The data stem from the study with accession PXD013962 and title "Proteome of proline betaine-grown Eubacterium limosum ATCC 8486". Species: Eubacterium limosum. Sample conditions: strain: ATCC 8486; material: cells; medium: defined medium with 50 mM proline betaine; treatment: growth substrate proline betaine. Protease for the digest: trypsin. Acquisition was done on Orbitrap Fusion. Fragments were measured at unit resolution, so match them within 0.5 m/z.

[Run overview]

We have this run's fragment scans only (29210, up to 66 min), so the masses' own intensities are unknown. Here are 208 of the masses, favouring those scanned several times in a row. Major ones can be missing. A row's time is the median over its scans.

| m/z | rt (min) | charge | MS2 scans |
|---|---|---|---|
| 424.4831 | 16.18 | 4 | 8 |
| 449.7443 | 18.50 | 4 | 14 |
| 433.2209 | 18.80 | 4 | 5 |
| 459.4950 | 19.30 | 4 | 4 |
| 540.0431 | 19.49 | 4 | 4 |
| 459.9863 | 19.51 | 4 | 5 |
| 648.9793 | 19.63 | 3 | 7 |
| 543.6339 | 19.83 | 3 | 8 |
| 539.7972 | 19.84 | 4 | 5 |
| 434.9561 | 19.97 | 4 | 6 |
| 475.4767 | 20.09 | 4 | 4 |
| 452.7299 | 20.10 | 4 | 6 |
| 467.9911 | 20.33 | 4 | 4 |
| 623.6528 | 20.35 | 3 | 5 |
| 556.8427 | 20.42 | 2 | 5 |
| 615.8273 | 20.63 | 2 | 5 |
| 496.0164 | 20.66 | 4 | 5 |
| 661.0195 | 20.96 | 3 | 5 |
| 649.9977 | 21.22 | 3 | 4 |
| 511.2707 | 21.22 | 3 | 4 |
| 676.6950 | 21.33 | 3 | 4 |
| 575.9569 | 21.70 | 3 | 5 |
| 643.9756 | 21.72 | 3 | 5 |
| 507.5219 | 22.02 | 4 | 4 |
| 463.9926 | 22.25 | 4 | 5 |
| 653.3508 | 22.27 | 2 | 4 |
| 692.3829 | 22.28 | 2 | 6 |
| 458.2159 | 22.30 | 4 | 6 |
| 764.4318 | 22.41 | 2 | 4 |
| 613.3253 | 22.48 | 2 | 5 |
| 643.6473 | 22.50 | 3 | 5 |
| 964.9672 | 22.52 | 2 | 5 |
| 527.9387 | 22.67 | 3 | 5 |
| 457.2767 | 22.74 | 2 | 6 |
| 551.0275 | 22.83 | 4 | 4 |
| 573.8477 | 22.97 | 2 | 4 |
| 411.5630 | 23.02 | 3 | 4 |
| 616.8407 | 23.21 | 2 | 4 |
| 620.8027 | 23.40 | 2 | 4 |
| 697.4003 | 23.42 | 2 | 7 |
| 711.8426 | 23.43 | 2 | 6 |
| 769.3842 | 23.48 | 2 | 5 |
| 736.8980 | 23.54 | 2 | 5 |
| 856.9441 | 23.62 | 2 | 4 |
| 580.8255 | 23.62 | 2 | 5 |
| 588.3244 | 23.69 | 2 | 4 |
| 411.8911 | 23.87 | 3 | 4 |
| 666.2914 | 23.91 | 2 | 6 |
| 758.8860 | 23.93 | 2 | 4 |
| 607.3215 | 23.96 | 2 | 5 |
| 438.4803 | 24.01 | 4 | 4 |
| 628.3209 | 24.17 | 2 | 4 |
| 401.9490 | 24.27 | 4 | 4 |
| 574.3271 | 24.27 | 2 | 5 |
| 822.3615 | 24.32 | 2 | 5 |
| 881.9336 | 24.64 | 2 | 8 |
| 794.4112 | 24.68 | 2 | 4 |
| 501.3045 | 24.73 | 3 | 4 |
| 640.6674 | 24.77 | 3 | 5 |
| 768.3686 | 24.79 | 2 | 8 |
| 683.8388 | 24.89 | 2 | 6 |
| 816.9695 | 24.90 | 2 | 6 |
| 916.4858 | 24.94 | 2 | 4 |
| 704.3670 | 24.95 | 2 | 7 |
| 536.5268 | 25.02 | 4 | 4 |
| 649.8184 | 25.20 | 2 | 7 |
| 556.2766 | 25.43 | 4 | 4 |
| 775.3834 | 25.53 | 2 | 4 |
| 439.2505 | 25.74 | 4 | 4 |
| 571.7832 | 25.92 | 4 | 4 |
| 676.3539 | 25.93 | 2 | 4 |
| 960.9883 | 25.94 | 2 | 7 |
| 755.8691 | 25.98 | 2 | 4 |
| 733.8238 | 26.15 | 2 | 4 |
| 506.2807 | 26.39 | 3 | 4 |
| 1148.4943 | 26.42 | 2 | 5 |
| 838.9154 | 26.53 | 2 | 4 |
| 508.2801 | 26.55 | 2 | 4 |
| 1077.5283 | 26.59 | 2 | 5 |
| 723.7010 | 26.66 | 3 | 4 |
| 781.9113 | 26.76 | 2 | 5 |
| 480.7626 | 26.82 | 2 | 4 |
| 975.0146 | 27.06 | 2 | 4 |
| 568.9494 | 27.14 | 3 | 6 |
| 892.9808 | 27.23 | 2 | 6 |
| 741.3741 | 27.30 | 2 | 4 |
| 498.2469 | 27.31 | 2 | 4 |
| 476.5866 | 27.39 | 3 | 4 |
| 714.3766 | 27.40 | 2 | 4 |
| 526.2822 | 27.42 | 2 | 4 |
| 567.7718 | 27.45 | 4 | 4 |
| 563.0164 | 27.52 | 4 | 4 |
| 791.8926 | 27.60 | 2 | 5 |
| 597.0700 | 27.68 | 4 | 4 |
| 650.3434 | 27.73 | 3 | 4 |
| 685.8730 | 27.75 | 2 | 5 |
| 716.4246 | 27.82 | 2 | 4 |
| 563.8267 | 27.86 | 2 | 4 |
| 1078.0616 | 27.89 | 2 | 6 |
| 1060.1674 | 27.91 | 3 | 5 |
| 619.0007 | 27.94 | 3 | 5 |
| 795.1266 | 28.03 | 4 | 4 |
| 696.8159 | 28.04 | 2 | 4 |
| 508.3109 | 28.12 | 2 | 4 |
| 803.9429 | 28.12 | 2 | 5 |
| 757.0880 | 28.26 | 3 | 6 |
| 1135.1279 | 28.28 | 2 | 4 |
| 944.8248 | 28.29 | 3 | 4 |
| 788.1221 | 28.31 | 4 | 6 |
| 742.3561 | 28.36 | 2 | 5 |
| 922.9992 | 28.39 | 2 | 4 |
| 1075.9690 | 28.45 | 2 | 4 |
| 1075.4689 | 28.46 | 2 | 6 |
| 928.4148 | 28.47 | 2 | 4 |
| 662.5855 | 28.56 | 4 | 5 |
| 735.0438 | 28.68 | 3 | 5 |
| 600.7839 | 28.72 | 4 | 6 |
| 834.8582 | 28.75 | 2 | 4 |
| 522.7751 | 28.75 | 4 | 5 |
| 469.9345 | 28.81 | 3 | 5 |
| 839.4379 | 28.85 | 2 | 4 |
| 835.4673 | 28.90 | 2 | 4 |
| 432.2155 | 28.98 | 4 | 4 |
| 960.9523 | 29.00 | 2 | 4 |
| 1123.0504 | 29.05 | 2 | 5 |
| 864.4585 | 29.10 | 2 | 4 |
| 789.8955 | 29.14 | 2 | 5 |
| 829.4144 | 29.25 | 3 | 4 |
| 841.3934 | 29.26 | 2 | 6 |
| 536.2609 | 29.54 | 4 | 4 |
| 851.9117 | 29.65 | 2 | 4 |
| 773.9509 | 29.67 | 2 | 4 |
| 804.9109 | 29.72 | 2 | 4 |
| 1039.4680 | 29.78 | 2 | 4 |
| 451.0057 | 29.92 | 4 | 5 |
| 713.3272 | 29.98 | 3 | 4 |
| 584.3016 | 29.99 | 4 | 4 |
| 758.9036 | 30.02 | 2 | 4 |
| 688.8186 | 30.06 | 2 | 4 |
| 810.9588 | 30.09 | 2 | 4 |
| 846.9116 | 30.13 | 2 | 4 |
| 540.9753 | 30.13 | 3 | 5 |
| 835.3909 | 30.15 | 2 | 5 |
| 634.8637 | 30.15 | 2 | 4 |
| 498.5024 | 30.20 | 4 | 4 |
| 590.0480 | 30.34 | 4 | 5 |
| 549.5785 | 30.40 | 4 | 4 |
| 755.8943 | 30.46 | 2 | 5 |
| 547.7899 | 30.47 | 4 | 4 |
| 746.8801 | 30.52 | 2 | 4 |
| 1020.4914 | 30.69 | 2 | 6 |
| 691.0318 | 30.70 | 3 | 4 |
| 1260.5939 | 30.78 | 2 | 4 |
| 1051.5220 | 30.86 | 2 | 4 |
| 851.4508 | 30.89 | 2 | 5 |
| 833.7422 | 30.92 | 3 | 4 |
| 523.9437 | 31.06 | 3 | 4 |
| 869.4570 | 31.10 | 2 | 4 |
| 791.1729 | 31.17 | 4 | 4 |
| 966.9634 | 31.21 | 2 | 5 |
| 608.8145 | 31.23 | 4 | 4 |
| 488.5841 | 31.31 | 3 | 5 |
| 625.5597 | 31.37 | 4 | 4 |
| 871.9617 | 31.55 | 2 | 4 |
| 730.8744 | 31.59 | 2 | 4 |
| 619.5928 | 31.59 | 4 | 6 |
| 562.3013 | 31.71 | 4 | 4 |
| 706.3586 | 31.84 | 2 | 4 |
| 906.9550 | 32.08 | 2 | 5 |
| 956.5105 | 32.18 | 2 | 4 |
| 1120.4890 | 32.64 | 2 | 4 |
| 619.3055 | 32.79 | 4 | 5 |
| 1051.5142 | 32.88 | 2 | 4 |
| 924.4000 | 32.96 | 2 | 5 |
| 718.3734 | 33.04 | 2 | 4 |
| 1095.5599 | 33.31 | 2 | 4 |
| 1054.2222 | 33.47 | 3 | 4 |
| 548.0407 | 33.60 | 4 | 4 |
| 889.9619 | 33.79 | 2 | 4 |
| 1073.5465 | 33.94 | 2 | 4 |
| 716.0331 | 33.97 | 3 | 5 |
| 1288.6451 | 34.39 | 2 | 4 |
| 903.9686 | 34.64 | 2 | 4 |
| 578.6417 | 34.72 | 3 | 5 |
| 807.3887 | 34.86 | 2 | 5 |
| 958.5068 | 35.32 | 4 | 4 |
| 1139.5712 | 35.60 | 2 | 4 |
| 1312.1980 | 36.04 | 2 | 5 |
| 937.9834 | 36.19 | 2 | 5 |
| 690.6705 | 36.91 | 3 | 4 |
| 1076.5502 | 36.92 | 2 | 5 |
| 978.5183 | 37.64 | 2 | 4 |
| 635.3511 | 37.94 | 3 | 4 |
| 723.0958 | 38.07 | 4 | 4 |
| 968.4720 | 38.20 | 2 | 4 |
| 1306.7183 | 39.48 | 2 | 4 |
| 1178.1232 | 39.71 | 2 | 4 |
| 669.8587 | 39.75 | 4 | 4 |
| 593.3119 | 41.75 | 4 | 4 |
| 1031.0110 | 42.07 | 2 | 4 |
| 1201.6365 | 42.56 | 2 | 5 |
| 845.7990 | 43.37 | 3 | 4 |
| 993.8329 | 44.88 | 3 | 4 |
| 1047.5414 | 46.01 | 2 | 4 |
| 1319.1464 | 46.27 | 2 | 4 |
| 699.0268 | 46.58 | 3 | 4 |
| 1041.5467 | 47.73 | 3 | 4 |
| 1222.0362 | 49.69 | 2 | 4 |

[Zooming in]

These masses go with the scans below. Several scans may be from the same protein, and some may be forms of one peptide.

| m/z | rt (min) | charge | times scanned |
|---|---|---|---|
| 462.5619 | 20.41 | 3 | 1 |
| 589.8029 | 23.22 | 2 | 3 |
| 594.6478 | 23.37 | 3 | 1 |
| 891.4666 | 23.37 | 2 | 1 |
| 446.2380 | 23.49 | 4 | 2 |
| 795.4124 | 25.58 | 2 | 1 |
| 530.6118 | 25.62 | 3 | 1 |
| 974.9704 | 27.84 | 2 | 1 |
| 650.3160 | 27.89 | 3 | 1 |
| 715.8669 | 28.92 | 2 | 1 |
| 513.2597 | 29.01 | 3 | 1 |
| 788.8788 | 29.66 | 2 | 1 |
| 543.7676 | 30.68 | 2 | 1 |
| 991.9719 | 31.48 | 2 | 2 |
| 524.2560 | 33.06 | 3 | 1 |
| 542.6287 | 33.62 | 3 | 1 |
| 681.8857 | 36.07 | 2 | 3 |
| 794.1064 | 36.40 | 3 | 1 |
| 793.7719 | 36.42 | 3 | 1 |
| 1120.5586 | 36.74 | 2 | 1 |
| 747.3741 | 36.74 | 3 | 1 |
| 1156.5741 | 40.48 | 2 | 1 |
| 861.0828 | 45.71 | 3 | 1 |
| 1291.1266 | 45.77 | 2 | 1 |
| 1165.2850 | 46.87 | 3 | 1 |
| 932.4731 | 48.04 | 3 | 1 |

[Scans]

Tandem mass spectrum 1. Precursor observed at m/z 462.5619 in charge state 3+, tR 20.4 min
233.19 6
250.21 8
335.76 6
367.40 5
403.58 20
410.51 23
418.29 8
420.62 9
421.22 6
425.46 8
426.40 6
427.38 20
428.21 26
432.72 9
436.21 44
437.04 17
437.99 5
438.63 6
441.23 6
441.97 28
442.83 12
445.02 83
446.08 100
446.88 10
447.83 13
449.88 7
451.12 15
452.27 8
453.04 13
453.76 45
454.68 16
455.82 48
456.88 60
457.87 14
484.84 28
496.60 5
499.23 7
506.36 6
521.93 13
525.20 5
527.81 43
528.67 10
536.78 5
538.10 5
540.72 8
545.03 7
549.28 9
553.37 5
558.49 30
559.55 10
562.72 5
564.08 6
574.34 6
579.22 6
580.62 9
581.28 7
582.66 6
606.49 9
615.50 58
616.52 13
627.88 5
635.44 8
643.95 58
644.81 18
Top hit: VGNFYIADGHHR (near certain)
Peaks accounted for:
ion	m/z
y7 2+	403.58
b4	418.29
precursor-H2O 3+	456.88
y8 2+	484.84
y4	506.36
y9 2+	558.49
b5	581.28
b11 2+ or y10-H2O 2+	606.49
y10 2+	615.50
y11 2+	643.95

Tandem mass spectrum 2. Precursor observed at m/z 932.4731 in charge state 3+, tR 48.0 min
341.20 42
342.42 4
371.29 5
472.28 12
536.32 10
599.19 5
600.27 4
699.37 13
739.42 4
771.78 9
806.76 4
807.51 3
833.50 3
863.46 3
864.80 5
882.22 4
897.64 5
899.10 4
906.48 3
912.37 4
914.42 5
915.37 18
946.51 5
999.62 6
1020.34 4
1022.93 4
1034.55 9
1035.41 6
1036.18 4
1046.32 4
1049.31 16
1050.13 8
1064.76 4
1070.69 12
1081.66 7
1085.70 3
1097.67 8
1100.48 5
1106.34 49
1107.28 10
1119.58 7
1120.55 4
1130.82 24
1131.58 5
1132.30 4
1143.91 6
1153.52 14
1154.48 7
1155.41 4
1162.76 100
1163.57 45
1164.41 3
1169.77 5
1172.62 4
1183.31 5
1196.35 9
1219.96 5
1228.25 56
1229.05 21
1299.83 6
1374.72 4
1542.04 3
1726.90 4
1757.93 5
Top hit: VAFSMYPTAISELMAIADADLLMPPK (very likely)
Peaks accounted for:
ion	m/z
y3	341.20
y4	472.28
b5	536.32
b6	699.37
b14 2+	771.78
b16 2+	863.46
b17 2+	899.10
y9	999.62
y20 2+	1049.31
y10	1070.69
b10	1081.66
b21 2+	1106.34
y21 2+	1130.82
b22-H2O 2+	1153.52
b22 2+	1162.76
y22 2+	1196.35
b23 2+	1228.25

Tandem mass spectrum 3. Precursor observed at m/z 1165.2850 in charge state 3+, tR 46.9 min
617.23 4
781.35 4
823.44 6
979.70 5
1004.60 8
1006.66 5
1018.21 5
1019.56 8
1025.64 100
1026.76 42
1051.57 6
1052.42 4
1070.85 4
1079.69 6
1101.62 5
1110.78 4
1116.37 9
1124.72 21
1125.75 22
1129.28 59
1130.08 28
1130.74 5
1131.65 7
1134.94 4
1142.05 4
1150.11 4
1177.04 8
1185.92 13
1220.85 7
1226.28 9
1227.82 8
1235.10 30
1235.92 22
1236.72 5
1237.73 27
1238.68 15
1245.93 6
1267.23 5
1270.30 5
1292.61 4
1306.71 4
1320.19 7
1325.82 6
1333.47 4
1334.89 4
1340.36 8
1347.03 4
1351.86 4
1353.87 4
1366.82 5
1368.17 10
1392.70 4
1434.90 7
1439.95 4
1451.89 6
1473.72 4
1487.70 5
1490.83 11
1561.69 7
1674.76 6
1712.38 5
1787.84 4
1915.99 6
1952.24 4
Top hit: EGTYAADDPVGSLDVAILQNNILVPILGIEDIR (very likely)
Peaks accounted for:
ion	m/z
b8	823.44
b20-H2O 2+	1006.66
b10	1019.56
y9	1025.64
y9 isotope	1026.76
y10	1124.72
b22 2+	1129.28
b23 2+	1185.92
y11-NH3	1220.85
b24-H2O 2+	1226.28
b24 2+	1235.10
y11	1237.73
y11 isotope	1238.68
b26 2+	1340.36
b15	1490.83
b16	1561.69
b17	1674.76
b18	1787.84
b19	1915.99

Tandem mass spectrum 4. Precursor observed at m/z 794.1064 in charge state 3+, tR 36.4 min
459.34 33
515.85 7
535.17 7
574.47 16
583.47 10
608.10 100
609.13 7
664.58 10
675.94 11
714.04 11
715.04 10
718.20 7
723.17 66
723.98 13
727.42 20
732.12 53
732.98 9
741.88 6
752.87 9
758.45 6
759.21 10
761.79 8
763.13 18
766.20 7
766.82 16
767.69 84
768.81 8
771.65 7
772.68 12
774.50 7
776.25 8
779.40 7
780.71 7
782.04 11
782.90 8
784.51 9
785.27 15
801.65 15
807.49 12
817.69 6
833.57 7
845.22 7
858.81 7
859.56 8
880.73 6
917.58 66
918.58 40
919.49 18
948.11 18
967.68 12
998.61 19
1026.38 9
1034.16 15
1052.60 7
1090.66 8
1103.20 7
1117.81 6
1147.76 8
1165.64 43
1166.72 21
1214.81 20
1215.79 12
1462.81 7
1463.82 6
Top hit: SLQGETVHISLPSLPQFVSLAR with an M+1 precursor (very likely)
Peaks accounted for:
ion	m/z
y8 2+	459.34
y9 2+	515.85
b11-H2O 2+	574.47
b11 2+	583.47
y11 2+	608.10
y12 2+	664.58
b14-H2O 2+	723.17
y20 3+	727.42
b14 2+	732.12
b15-H2O 2+	771.65
b15 2+	780.71
y8	917.58
y8 isotope	918.58
b18 2+	967.68
y19 2+	1026.38
b10	1052.60
b21 2+	1103.20
y10	1117.81
b11	1165.64
b11 isotope	1166.72
y11	1214.81
y11 isotope	1215.79
b14	1462.81
b14 isotope	1463.82

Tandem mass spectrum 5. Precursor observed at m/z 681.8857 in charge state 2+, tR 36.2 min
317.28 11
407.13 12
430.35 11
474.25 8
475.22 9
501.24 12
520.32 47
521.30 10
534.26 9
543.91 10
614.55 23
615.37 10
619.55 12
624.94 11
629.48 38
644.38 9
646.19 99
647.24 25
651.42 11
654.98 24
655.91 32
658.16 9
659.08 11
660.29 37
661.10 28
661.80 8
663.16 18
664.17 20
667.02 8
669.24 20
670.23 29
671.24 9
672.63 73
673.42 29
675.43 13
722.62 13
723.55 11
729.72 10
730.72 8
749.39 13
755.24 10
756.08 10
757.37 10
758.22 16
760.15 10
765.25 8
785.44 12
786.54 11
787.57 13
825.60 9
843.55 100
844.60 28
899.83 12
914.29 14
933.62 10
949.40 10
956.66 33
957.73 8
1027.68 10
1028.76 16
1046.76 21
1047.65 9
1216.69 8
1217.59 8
Top hit: N[+0.9840]GYALGTALAIGLK (very likely)
Peaks accounted for:
ion	m/z
y3	317.28
b4	407.13
y4	430.35
b5	520.32
b5 isotope	521.30
y6	614.55
y6 isotope	615.37
b7-H2O	660.29
precursor-H2O 2+	672.63
b8	749.39
y8	786.54
y9-H2O	825.60
y9	843.55
y9 isotope	844.60
b10	933.62
y10	956.66
y10 isotope	957.73
y11	1027.68
b13	1216.69
b13 isotope	1217.59

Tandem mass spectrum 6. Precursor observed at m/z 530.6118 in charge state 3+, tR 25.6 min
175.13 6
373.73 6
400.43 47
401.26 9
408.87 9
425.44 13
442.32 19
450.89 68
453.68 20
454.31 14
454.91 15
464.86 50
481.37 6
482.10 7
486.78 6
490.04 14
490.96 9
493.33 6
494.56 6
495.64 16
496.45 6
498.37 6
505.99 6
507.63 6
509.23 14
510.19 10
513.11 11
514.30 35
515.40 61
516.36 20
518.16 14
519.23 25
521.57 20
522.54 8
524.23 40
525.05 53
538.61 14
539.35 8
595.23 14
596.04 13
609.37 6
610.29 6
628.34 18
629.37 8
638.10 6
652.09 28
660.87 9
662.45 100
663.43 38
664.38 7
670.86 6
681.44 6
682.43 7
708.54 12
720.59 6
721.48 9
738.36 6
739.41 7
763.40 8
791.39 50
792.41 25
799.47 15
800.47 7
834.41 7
Top hit: LREDNYHFNLLR (near certain)
Peaks accounted for:
ion	m/z
y1	175.13
y6 2+	400.43
b7 2+	464.86
y4-NH3	498.37
b4	514.30
y4	515.40
y4 isotope	516.36
b8 2+ or y8 2+	538.61
b9 2+	595.23
b5-H2O	610.29
b5	628.34
b5 isotope	629.37
b10 2+ or y10-H2O 2+	652.09
y10 2+	660.87
y5	662.45
y5 isotope	663.43
b11 2+	708.54
b6	791.39
b6 isotope	792.41
y6	799.47
y6 isotope	800.47

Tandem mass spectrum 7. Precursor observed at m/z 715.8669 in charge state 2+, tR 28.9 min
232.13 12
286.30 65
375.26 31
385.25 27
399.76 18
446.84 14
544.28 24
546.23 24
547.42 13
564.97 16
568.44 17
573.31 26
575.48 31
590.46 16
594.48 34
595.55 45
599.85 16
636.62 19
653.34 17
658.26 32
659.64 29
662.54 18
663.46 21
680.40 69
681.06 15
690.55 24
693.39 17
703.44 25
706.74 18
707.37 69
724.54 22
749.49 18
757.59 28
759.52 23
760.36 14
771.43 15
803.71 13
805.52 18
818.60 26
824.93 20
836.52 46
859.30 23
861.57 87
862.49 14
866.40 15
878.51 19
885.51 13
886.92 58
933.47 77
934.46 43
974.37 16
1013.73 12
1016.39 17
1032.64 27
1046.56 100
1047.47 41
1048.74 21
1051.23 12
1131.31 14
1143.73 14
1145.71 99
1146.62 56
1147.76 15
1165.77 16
Top hit: VWVIDNEETIGR (near certain)
Peaks accounted for:
ion	m/z
y2	232.13
b2	286.30
b3	385.25
y5	575.48
b5-H2O	595.55
y7	818.60
y8	933.47
y8 isotope	934.46
y9	1046.56
y9 isotope	1047.47
y10	1145.71
y10 isotope	1146.62

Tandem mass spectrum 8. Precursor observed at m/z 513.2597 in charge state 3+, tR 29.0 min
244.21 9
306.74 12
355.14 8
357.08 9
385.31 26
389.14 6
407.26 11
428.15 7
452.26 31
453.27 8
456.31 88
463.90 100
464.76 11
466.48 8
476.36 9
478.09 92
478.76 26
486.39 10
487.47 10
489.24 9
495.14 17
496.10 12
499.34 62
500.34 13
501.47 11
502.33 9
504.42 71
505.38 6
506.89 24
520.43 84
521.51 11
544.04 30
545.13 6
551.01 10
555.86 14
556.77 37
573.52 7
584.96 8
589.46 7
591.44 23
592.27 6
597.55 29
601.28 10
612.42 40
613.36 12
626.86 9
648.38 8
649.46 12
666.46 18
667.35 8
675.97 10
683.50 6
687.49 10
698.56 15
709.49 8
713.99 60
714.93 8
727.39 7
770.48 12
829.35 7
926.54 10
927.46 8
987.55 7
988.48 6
Top hit: AADVAALPYDVYNR (near certain)
Peaks accounted for:
ion	m/z
b7 2+	306.74
b8 2+	355.14
b4	357.08
y3	452.26
y3 isotope	453.27
y7 2+	463.90
b6	499.34
b6 isotope	500.34
y8 2+	520.43
b11 2+	544.04
y9 2+	555.86
y10 2+	591.44
b7	612.42
b7 isotope	613.36
y5-H2O	648.38
y5	666.46
y5 isotope	667.35
y12 2+	698.56
b8	709.49
y6	829.35
y7	926.54
b10	987.55

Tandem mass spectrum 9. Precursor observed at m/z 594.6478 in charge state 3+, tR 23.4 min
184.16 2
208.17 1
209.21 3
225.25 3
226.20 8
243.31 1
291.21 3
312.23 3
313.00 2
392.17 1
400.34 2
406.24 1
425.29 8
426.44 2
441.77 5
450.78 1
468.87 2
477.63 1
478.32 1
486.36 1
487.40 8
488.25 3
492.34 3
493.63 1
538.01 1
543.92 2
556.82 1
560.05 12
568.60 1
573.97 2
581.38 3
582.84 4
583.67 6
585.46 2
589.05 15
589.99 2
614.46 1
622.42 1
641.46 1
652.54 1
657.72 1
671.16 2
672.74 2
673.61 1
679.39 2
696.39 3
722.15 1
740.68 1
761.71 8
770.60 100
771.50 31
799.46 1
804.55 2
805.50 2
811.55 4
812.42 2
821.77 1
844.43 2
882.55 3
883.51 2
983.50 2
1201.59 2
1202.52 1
Top hit: NKPVVNFTADDGVIHR (near certain)
Peaks accounted for:
ion	m/z
b2-H2O	225.25
b2-NH3	226.20
y5 2+	291.21
y3	425.29
y3 isotope	426.44
y9 2+	492.34
y5	581.38
precursor-H2O 3+	589.05
y6	696.39
y14-H2O 2+	761.71
y14 2+	770.60
b15 2+	804.55
y7	811.55
y7 isotope	812.42

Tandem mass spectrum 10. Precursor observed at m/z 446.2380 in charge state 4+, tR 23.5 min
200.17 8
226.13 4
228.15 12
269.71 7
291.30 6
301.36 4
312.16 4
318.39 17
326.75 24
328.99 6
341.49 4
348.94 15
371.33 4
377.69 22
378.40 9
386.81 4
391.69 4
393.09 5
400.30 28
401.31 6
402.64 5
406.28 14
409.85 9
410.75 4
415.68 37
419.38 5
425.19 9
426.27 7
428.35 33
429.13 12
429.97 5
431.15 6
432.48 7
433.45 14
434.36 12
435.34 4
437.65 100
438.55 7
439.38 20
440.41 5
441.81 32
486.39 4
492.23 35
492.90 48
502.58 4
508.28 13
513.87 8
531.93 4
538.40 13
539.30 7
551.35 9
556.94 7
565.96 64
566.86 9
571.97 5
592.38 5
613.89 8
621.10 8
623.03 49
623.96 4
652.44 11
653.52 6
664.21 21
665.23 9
Top hit: NKPVVNFTADDGVIHR (near certain)
Peaks accounted for:
ion	m/z
b6 2+	326.75
y6 2+	348.94
y10 3+	377.69
b7 2+	400.30
y7 2+	406.28
y11 3+	415.68
y3	425.19
b4	439.38
b4 isotope	440.41
y9 2+	492.23
b5	538.40
y10 2+	565.96
y11 2+	623.03
b6	652.44
b6 isotope	653.52

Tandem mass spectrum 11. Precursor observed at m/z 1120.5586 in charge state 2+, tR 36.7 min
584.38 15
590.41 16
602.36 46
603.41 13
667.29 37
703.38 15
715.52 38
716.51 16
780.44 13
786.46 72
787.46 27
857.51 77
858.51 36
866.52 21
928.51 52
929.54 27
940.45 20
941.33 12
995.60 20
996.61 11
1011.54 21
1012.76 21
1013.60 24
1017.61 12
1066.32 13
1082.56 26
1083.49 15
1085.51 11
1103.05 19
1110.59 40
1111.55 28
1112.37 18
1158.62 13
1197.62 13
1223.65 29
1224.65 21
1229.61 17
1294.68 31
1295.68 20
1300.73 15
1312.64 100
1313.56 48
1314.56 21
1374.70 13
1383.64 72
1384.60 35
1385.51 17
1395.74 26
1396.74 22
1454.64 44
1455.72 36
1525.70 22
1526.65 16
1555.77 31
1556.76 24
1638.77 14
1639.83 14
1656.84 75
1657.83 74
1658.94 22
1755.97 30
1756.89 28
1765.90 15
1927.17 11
Top hit: SQVGLVTC[+57.0215]TAIDEYLDNTIK (near certain)
Peaks accounted for:
ion	m/z
b6	584.38
y5	590.41
y6	703.38
y7	866.52
b9-H2O	928.51
y8	995.60
y8 isotope	996.61
b10	1017.61
y9	1110.59
y10	1223.65
y10 isotope	1224.65
y11	1294.68
y11 isotope	1295.68
b13	1374.70
y12	1395.74
y12 isotope	1396.74
y13	1555.77
y13 isotope	1556.76
y14-H2O	1638.77
y14	1656.84
y14 isotope	1657.83
y15	1755.97
y15 isotope	1756.89
b16	1765.90

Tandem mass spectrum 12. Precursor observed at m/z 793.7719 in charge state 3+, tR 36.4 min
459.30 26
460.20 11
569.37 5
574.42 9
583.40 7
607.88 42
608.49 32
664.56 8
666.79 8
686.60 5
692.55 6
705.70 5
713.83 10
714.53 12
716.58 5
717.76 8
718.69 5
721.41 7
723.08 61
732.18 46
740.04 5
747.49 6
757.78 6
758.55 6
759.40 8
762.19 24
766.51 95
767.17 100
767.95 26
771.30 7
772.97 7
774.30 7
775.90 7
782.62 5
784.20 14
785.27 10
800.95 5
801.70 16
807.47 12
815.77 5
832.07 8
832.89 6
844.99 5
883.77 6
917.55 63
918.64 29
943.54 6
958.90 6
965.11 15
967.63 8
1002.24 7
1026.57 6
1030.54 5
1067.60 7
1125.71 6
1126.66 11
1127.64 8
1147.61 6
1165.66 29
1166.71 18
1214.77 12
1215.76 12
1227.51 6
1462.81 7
Top hit: SLQGETVHISLPSLPQFVSLAR (very likely)
Peaks accounted for:
ion	m/z
y8 2+	459.30
b11-H2O 2+	574.42
b11 2+	583.40
y11 2+	607.88
y12 2+	664.56
b13-H2O 2+ or b13-NH3 2+	666.79
y6	692.55
b14-H2O 2+	723.08
b14 2+	732.18
y8	917.55
y8 isotope	918.64
b18 2+	967.63
y9	1030.54
b20 2+	1067.60
b11-H2O	1147.61
b11	1165.66
b11 isotope	1166.71
y11	1214.77
b14	1462.81

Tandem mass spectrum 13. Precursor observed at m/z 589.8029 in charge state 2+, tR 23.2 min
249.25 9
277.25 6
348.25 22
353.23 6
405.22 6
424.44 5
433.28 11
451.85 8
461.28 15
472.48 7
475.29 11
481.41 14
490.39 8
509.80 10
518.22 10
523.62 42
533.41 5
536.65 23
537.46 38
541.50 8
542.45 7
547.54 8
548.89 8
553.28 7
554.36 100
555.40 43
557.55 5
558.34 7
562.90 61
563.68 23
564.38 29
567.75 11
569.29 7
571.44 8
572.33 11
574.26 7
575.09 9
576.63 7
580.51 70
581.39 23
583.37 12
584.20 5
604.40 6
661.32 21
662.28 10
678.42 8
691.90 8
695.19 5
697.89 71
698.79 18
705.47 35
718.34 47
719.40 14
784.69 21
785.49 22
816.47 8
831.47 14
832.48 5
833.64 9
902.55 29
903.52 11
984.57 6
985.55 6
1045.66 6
Top hit: IYAIGGPC[+57.0215]TAR (near certain)
Peaks accounted for:
ion	m/z
a2	249.25
b2	277.25
b3	348.25
a4	433.28
y9 2+	451.85
b4	461.28
b5	518.22
y10 2+	533.41
b6-NH3	558.34
precursor-H2O 2+	580.51
y5	604.40
y6	661.32
y6 isotope	662.28
y7	718.34
y7 isotope	719.40
y8	831.47
b8	832.48
y9	902.55
y9 isotope	903.52

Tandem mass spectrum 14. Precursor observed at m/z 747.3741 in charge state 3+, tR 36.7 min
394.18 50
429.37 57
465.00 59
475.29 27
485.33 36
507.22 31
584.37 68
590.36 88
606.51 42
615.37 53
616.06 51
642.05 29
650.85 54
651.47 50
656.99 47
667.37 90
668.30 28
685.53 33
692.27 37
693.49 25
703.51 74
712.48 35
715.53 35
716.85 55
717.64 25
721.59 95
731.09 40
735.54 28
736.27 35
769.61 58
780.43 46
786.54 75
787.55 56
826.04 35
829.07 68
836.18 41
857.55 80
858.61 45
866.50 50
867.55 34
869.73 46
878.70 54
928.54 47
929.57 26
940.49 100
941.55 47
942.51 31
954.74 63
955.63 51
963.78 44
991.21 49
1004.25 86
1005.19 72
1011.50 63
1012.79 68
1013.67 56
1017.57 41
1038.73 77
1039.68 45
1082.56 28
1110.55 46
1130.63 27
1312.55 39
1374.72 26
Same neutral mass as scan 11, in a different charge state and at about the same time. The peaks in common include scan 11's b6, b10, b13, y5, y6, y7 and y9.
Top hit: SQVGLVTC[+57.0215]TAIDEYLDNTIK (near certain)
Peaks accounted for:
ion	m/z
y4	475.29
b5	485.33
b6	584.37
y5	590.36
b7	685.53
y6	703.51
b14 2+	769.61
b15 2+	826.04
y14 2+	829.07
y7	866.50
y7 isotope	867.55
y15 2+	878.70
b17 2+	940.49
y17 2+	963.78
b18 2+	991.21
b10	1017.57
y9	1110.55
b11	1130.63
b13	1374.72

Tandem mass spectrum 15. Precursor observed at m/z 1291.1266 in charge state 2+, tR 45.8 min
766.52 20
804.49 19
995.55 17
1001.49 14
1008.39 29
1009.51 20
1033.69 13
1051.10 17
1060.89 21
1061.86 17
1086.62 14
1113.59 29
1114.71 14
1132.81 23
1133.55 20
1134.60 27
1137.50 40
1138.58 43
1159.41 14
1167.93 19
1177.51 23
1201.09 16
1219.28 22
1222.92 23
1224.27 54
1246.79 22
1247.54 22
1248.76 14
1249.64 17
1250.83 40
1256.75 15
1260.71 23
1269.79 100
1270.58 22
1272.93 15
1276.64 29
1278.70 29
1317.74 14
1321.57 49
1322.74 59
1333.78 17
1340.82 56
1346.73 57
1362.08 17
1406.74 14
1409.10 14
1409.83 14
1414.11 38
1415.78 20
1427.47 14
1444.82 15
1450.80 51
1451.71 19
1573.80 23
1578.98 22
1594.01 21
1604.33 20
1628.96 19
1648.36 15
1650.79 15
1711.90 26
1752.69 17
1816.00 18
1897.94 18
Top hit: DLNGLTADAFIEALENQFDVEEK (very likely)
Peaks accounted for:
ion	m/z
y6	766.52
b10-NH3	1001.49
y8	1008.39
y8 isotope	1009.51
b11-H2O	1113.59
b11-H2O isotope	1114.71
y9	1137.50
y10	1250.83
b12	1260.71
y11	1321.57
b14	1444.82
y12	1450.80
y12 isotope	1451.71
b15	1573.80
b17	1816.00

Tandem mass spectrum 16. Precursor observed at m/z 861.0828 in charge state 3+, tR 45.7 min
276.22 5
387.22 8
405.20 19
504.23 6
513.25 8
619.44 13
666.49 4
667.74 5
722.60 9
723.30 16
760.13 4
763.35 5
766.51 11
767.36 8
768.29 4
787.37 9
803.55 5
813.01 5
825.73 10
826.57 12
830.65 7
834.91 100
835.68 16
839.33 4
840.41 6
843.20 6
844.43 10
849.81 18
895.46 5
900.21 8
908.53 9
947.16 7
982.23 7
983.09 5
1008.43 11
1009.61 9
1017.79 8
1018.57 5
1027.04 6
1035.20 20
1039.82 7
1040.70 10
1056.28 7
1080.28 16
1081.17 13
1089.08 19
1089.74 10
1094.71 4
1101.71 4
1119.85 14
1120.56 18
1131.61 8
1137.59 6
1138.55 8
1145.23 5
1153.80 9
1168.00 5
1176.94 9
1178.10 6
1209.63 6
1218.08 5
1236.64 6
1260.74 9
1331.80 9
Same neutral mass as scan 15, in a different charge state and at about the same time. Recurring here: that scan's b12, y6, y8 and y9.
Top hit: DLNGLTADAFIEALENQFDVEEK (near certain)
Peaks accounted for:
ion	m/z
y2	276.22
y3-H2O	387.22
y3	405.20
y4	504.23
b5	513.25
y5	619.44
b13 2+	666.49
b14 2+	723.30
y6	766.51
b15 2+	787.37
b16-H2O 2+	834.91
b16 2+	844.43
b17 2+	908.53
b18 2+	982.23
y8	1008.43
y8 isotope	1009.61
y18 2+	1035.20
b19 2+	1039.82
b20-H2O 2+	1080.28
b20 2+	1089.08
b11	1131.61
y9	1137.59
b21 2+	1153.80
b22 2+	1218.08
b12	1260.74
b13	1331.80

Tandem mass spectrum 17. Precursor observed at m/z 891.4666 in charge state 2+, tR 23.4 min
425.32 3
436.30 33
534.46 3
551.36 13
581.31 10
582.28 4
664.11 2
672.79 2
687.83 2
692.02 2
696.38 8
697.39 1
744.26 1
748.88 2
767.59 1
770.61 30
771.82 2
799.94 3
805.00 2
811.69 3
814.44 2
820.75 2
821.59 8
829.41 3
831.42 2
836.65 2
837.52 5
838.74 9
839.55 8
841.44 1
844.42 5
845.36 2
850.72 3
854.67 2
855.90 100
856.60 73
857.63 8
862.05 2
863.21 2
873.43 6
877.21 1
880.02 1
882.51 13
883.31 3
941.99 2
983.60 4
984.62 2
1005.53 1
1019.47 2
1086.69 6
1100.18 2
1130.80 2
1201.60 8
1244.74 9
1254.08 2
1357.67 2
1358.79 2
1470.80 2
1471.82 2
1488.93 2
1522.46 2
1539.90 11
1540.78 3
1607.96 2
The same neutral mass as scan 9, in a different charge state and at about the same time. Shared peaks include that scan's y3, y5, y6, y7 and y14 2+.
Top hit: NKPVVNFTADDGVIHR (near certain)
Peaks accounted for:
ion	m/z
y3	425.32
y5	581.31
y5 isotope	582.28
y6	696.38
y6 isotope	697.39
y14 2+	770.61
y7	811.69
y8	882.51
y8 isotope	883.31
y9	983.60
y9 isotope	984.62
b10	1086.69
b11	1201.60
y11	1244.74
b13	1357.67
b13 isotope	1358.79
b14	1470.80
b14 isotope	1471.82
y14	1539.90
y14 isotope	1540.78
b15	1607.96

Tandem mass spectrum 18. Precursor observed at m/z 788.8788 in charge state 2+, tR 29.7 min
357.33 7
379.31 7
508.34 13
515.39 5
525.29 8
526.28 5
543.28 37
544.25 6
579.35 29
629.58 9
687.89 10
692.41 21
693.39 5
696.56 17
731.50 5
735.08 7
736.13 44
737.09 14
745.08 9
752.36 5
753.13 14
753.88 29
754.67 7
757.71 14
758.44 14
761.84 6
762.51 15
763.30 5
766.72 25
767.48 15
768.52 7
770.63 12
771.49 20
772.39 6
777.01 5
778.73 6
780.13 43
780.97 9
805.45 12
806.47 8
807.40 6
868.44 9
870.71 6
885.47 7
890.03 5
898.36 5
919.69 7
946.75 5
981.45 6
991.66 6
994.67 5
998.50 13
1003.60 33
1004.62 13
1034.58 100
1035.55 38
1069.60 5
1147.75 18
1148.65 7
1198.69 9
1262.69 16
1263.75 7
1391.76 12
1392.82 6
Top hit: GQEDIN[+0.9840]NIIAETMK (very likely) or GQEDINN[+0.9840]IIAETMK (long shot)
The doubt is over which residue is modified.
Fragments explained for the first candidate:
ion	m/z
y3	379.31
y4	508.34
a5	515.39
b5-H2O	525.29
b5	543.28
b5 isotope	544.25
y5	579.35
y6	692.41
y6 isotope	693.39
y12 2+	696.56
b7	772.39
precursor-H2O 2+	780.13
y7	805.45
y7 isotope	806.47
b8-NH3	868.44
b8	885.47
y8	919.69
b9-NH3	981.45
b9	998.50
y9	1034.58
y9 isotope	1035.55
b10	1069.60
y10	1147.75
y10 isotope	1148.65
b11	1198.69
y11	1262.69
y11 isotope	1263.75
y12	1391.76
y12 isotope	1392.82

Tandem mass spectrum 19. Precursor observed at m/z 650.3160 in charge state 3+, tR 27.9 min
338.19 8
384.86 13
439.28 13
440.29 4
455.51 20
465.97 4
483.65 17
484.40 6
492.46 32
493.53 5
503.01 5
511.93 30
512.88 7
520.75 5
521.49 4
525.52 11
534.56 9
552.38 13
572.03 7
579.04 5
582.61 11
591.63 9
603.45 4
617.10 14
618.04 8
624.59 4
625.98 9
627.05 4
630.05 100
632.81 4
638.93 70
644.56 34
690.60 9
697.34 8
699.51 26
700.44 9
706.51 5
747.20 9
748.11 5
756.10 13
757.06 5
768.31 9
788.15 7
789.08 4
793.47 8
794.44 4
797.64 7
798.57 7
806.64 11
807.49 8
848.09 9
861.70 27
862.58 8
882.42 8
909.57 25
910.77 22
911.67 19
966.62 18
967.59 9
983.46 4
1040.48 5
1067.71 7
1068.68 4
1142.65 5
Top hit: HVDAC[+57.0215]NANTGPIFLTYR (near certain)
Peaks accounted for:
ion	m/z
y2	338.19
b7 2+	384.86
y3	439.28
y3 isotope	440.29
y7 2+	455.51
b9 2+	492.46
b10-H2O 2+	511.93
b10 2+	520.75
y9-H2O 2+	525.52
y9 2+	534.56
y4	552.38
y10 2+	591.63
b12 2+	625.98
precursor-H2O 3+	644.56
b13-H2O 2+	690.60
b6	697.34
y5 or b13 2+	699.51
b14 2+	756.10
b7	768.31
b15 2+	806.64
y15-H2O 2+	848.09
b8	882.42
y7	909.57
y8	966.62
y8 isotope	967.59
b9	983.46
b10	1040.48
y9	1067.71
y9 isotope	1068.68

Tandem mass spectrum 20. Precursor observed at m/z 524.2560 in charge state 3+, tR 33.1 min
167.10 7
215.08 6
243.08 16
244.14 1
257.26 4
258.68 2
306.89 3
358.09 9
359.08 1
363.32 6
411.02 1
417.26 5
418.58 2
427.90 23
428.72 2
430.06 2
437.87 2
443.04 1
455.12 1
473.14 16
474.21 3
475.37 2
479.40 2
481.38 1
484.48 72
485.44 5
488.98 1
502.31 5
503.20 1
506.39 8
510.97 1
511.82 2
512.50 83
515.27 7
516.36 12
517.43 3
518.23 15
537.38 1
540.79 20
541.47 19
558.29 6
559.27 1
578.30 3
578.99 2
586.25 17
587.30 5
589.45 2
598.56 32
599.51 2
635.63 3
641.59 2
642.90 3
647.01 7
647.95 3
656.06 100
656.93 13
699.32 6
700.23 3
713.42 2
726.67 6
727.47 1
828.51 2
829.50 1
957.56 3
Top hit: EMDDLLELVGGSHR (near certain)
Peaks accounted for:
ion	m/z
b2-H2O	243.08
y5 2+	257.26
y6 2+	306.89
b3-H2O	358.09
b3-H2O isotope	359.08
y7 2+	363.32
y8 2+	427.90
b4-H2O	473.14
b4-H2O isotope	474.21
y9 2+	484.48
precursor-H2O 3+	518.23
y10 2+	540.79
b10 2+	558.29
b5-H2O	586.25
b5-H2O isotope	587.30
y11 2+	598.56
y12 2+	656.06

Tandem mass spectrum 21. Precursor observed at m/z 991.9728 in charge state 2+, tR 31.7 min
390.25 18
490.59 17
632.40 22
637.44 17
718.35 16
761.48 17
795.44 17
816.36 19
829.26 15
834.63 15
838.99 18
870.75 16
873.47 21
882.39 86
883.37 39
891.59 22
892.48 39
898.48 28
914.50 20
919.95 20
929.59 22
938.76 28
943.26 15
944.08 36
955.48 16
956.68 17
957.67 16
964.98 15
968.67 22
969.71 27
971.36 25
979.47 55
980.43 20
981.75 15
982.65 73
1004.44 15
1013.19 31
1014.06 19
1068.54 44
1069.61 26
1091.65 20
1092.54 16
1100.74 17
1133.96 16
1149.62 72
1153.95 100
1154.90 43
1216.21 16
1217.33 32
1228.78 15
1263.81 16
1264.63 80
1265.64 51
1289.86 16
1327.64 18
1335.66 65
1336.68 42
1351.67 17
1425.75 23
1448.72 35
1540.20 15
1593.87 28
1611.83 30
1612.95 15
Top hit: SVGQYLGEGLSMEEINEK (near certain)
Peaks accounted for:
ion	m/z
y3	390.25
y5	632.40
y6	761.48
b8-H2O	816.36
y15 2+	870.75
b9-H2O	873.47
b9	891.59
y7	892.48
y8	979.47
y8 isotope	980.43
precursor-H2O 2+	982.65
b10	1004.44
b11	1091.65
y9	1092.54
y10	1149.62
y12	1335.66
y12 isotope	1336.68
b13	1351.67
y13	1448.72
b15	1593.87
y14	1611.83
y14 isotope	1612.95

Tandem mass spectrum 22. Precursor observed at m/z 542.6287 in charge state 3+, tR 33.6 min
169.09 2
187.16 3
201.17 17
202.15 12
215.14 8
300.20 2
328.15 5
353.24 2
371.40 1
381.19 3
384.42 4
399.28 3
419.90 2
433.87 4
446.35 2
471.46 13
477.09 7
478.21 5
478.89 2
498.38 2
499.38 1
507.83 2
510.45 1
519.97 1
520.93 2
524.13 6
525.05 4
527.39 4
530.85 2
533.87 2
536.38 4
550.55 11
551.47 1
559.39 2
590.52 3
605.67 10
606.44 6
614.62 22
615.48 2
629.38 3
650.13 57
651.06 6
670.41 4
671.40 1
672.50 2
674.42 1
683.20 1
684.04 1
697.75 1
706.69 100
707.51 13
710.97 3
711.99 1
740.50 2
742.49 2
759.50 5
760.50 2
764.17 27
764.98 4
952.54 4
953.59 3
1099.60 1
Top hit: VDIAQFPLLMHVDK (near certain)
Peaks accounted for:
ion	m/z
a2	187.16
b2	215.14
a3	300.20
b3	328.15
b4-H2O	381.19
b4	399.28
y12 3+	471.46
y8 2+	477.09
b5	527.39
y9 2+	550.55
y10-H2O 2+ or y10-NH3 2+	605.67
y10 2+	614.62
y5	629.38
y11 2+	650.13
y12 2+	706.69
y13 2+	764.17
y8	952.54
y8 isotope	953.59

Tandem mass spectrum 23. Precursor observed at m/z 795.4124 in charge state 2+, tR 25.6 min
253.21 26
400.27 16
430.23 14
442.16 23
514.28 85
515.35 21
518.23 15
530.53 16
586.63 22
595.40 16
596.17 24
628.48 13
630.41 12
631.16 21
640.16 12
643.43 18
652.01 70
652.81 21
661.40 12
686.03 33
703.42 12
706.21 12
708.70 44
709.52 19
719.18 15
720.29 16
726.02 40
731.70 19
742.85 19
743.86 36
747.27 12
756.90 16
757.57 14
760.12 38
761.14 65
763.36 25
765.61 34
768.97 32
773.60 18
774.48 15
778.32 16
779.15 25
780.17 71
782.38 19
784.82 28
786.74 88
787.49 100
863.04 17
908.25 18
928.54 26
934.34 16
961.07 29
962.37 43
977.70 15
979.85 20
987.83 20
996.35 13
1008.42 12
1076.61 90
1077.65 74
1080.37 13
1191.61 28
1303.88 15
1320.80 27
The same neutral mass as scan 6, in a different charge state and at about the same time. Shared peaks include scan 6's b4, b5, b9 2+, y4 and y6 2+.
Top hit: LREDNYHFNLLR (near certain)
Peaks accounted for:
ion	m/z
b2-NH3	253.21
y6 2+	400.27
b4	514.28
y4	515.35
b9 2+	595.40
b5	628.48
b10 2+ or y10-H2O 2+	652.01
a6	763.36
precursor-H2O 2+	786.74
b7	928.54
y7	962.37
y8	1076.61
y8 isotope	1077.65
y9	1191.61
y10	1320.80

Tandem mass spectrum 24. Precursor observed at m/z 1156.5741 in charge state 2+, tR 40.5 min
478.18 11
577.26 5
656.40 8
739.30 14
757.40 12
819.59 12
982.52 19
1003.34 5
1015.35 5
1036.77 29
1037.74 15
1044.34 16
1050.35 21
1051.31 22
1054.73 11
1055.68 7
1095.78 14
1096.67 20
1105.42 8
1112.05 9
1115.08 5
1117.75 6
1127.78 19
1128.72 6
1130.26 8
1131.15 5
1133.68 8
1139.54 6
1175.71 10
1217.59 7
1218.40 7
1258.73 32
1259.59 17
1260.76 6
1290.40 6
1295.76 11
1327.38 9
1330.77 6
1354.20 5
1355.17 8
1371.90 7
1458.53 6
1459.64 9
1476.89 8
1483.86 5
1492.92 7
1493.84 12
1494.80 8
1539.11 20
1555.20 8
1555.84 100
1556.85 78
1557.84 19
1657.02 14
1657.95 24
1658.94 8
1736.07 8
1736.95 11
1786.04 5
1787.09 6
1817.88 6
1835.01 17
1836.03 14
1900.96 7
Top hit: VIAQDETPSLYLYELVMDGR (near certain)
Peaks accounted for:
ion	m/z
y4	478.18
y5	577.26
b6	656.40
b7-H2O	739.30
b7	757.40
y7	819.59
y8	982.52
y17 2+	1015.35
b10-H2O	1036.77
b10-H2O isotope	1037.74
b10	1054.73
b10 isotope	1055.68
y9	1095.78
b11	1217.59
y10	1258.73
y10 isotope	1259.59
b12	1330.77
y11	1371.90
b13-NH3	1476.89
b13	1493.84
b13 isotope	1494.80
y13	1555.84
y13 isotope	1556.85
y14	1657.02
b15	1736.07
y15	1786.04
y15 isotope	1787.09
b16-NH3	1817.88
b16	1835.01
b16 isotope	1836.03
y16	1900.96

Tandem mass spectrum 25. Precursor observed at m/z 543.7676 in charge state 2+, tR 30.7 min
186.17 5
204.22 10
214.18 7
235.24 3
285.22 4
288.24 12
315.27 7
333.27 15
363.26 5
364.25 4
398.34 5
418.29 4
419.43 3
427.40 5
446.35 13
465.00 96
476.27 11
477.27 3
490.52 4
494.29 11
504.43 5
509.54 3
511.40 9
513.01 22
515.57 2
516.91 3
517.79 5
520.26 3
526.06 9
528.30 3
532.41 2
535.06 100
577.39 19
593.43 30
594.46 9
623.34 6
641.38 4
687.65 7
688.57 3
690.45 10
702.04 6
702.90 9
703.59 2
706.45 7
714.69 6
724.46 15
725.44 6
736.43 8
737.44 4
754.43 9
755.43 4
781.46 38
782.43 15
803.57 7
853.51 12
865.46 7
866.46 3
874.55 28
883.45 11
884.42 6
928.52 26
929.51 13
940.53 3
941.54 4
Top hit: GTFGMFLEGK (near certain)
Peaks accounted for:
ion	m/z
y2-H2O	186.17
y2	204.22
b3-H2O	288.24
y3-H2O	315.27
y3	333.27
b4	363.26
y4	446.35
y8 2+	465.00
b5-H2O	476.27
b5-H2O isotope	477.27
b5	494.29
precursor-H2O 2+	535.06
y5	593.43
y5 isotope	594.46
b6-H2O	623.34
b6	641.38
y6-H2O	706.45
y6	724.46
y6 isotope	725.44
b7-H2O	736.43
b7-H2O isotope	737.44
b7	754.43
b7 isotope	755.43
y7	781.46
y7 isotope	782.43
b8-H2O	865.46
b8-H2O isotope	866.46
b8	883.45
b8 isotope	884.42
y8	928.52
y8 isotope	929.51
b9	940.53

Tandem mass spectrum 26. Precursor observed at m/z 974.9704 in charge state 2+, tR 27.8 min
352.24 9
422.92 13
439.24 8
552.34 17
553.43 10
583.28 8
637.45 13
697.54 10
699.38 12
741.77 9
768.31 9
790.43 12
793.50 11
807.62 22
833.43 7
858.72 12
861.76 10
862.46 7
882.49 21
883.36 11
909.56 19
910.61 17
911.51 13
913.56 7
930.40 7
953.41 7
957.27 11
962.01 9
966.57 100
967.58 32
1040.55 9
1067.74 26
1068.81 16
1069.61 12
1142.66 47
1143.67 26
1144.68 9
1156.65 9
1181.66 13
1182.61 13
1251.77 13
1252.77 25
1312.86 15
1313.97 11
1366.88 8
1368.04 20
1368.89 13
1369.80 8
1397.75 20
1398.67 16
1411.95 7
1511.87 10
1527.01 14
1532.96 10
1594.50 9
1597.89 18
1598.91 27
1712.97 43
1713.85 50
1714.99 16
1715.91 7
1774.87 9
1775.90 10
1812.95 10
Same neutral mass as scan 19, at another charge and at about the same time. The peaks in common include scan 19's b6, b7, b8, b10, y3, y4, y7 and y9.
Top hit: HVDAC[+57.0215]NANTGPIFLTYR (near certain)
Peaks accounted for:
ion	m/z
b3	352.24
y3	439.24
y4	552.34
b5	583.28
b6	697.54
y5	699.38
b7	768.31
b8	882.49
b8 isotope	883.36
y7	909.56
b10	1040.55
y9	1067.74
y9 isotope	1068.81
y10	1181.66
y11	1252.77
y12	1366.88
b13	1397.75
b13 isotope	1398.67
y13	1527.01
y14	1597.89
y15	1712.97
y15 isotope	1713.85
b16	1774.87
b16 isotope	1775.90

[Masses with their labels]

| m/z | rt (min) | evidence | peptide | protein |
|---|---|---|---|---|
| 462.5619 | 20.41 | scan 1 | VGNFYIADGHHR | DUF1015 domain-containing protein (A0AAC9W1J9) |
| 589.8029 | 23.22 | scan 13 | IYAIGGPC[+57.0215]TAR | Glycerol-3-phosphate dehydrogenase (A0AAC9QVA1) |
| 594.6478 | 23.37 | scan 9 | NKPVVNFTADDGVIHR | DUF1015 domain-containing protein (A0AAC9W1J9) |
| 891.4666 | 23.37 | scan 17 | NKPVVNFTADDGVIHR | DUF1015 domain-containing protein (A0AAC9W1J9) |
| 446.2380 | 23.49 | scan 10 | NKPVVNFTADDGVIHR | DUF1015 domain-containing protein (A0AAC9W1J9) |
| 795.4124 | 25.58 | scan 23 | LREDNYHFNLLR | Glycerol-3-phosphate dehydrogenase (A0AAC9QVA1) |
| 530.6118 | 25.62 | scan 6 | LREDNYHFNLLR | Glycerol-3-phosphate dehydrogenase (A0AAC9QVA1) |
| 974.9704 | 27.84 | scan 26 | HVDAC[+57.0215]NANTGPIFLTYR | DUF1015 domain-containing protein (A0AAC9W1J9) |
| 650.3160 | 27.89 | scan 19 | HVDAC[+57.0215]NANTGPIFLTYR | DUF1015 domain-containing protein (A0AAC9W1J9) |
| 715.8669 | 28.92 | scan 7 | VWVIDNEETIGR | DUF1015 domain-containing protein (A0AAC9W1J9) |
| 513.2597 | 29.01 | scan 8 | AADVAALPYDVYNR | DUF1015 domain-containing protein (A0AAC9W1J9) |
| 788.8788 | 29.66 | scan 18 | GQEDIN[+0.9840]NIIAETMK (site uncertain) | DUF1015 domain-containing protein (A0AAC9W1J9) |
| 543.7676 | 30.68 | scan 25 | GTFGMFLEGK | DUF1015 domain-containing protein (A0AAC9W1J9) |
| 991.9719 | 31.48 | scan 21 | SVGQYLGEGLSMEEINEK | Glycerol-3-phosphate dehydrogenase (A0AAC9QVA1) |
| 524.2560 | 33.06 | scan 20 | EMDDLLELVGGSHR | Glycerol-3-phosphate dehydrogenase (A0AAC9QVA1) |
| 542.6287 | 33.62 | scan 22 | VDIAQFPLLMHVDK | Glycerol-3-phosphate dehydrogenase (A0AAC9QVA1) |
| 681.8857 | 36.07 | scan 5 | N[+0.9840]GYALGTALAIGLK | Glycerol-3-phosphate dehydrogenase (A0AAC9QVA1) |
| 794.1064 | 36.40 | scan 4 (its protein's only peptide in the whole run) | SLQGETVHISLPSLPQFVSLAR with an M+1 precursor | ATP-binding protein (A0AAC9QUU1) (rests on one peptide) |
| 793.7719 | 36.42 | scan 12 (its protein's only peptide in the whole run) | SLQGETVHISLPSLPQFVSLAR | ATP-binding protein (A0AAC9QUU1) (rests on one peptide) |
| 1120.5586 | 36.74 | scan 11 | SQVGLVTC[+57.0215]TAIDEYLDNTIK | DUF1015 domain-containing protein (A0AAC9W1J9) |
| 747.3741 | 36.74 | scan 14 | SQVGLVTC[+57.0215]TAIDEYLDNTIK | DUF1015 domain-containing protein (A0AAC9W1J9) |
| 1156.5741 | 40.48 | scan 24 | VIAQDETPSLYLYELVMDGR | DUF1015 domain-containing protein (A0AAC9W1J9) |
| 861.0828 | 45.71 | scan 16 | DLNGLTADAFIEALENQFDVEEK | DUF1015 domain-containing protein (A0AAC9W1J9) |
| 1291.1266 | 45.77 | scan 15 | DLNGLTADAFIEALENQFDVEEK | DUF1015 domain-containing protein (A0AAC9W1J9) |
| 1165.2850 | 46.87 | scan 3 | EGTYAADDPVGSLDVAILQNNILVPILGIEDIR | DUF1015 domain-containing protein (A0AAC9W1J9) |
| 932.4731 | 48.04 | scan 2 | VAFSMYPTAISELMAIADADLLMPPK | DUF1015 domain-containing protein (A0AAC9W1J9) |

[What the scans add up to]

- Scans 1, 2, 3, 7, 8, 9, 10, 11, 14, 15, 16, 17, 18, 19, 24, 25 and 26: 12 peptides of DUF1015 domain-containing protein (B2M23_00265, A0AAC9W1J9). These scans cover residues 17-30, 81-120, 136-194, 202-213, 261-283, 294-303, 311-343 and 370-395 of its 413 residues.
- Scans 5, 6, 13, 20, 21, 22 and 23: 6 peptides of Glycerol-3-phosphate dehydrogenase (B2M23_14285, A0AAC9QVA1). These scans cover residues 42-53, 137-147, 198-211, 235-248, 268-285 and 313-326 of its 346 residues.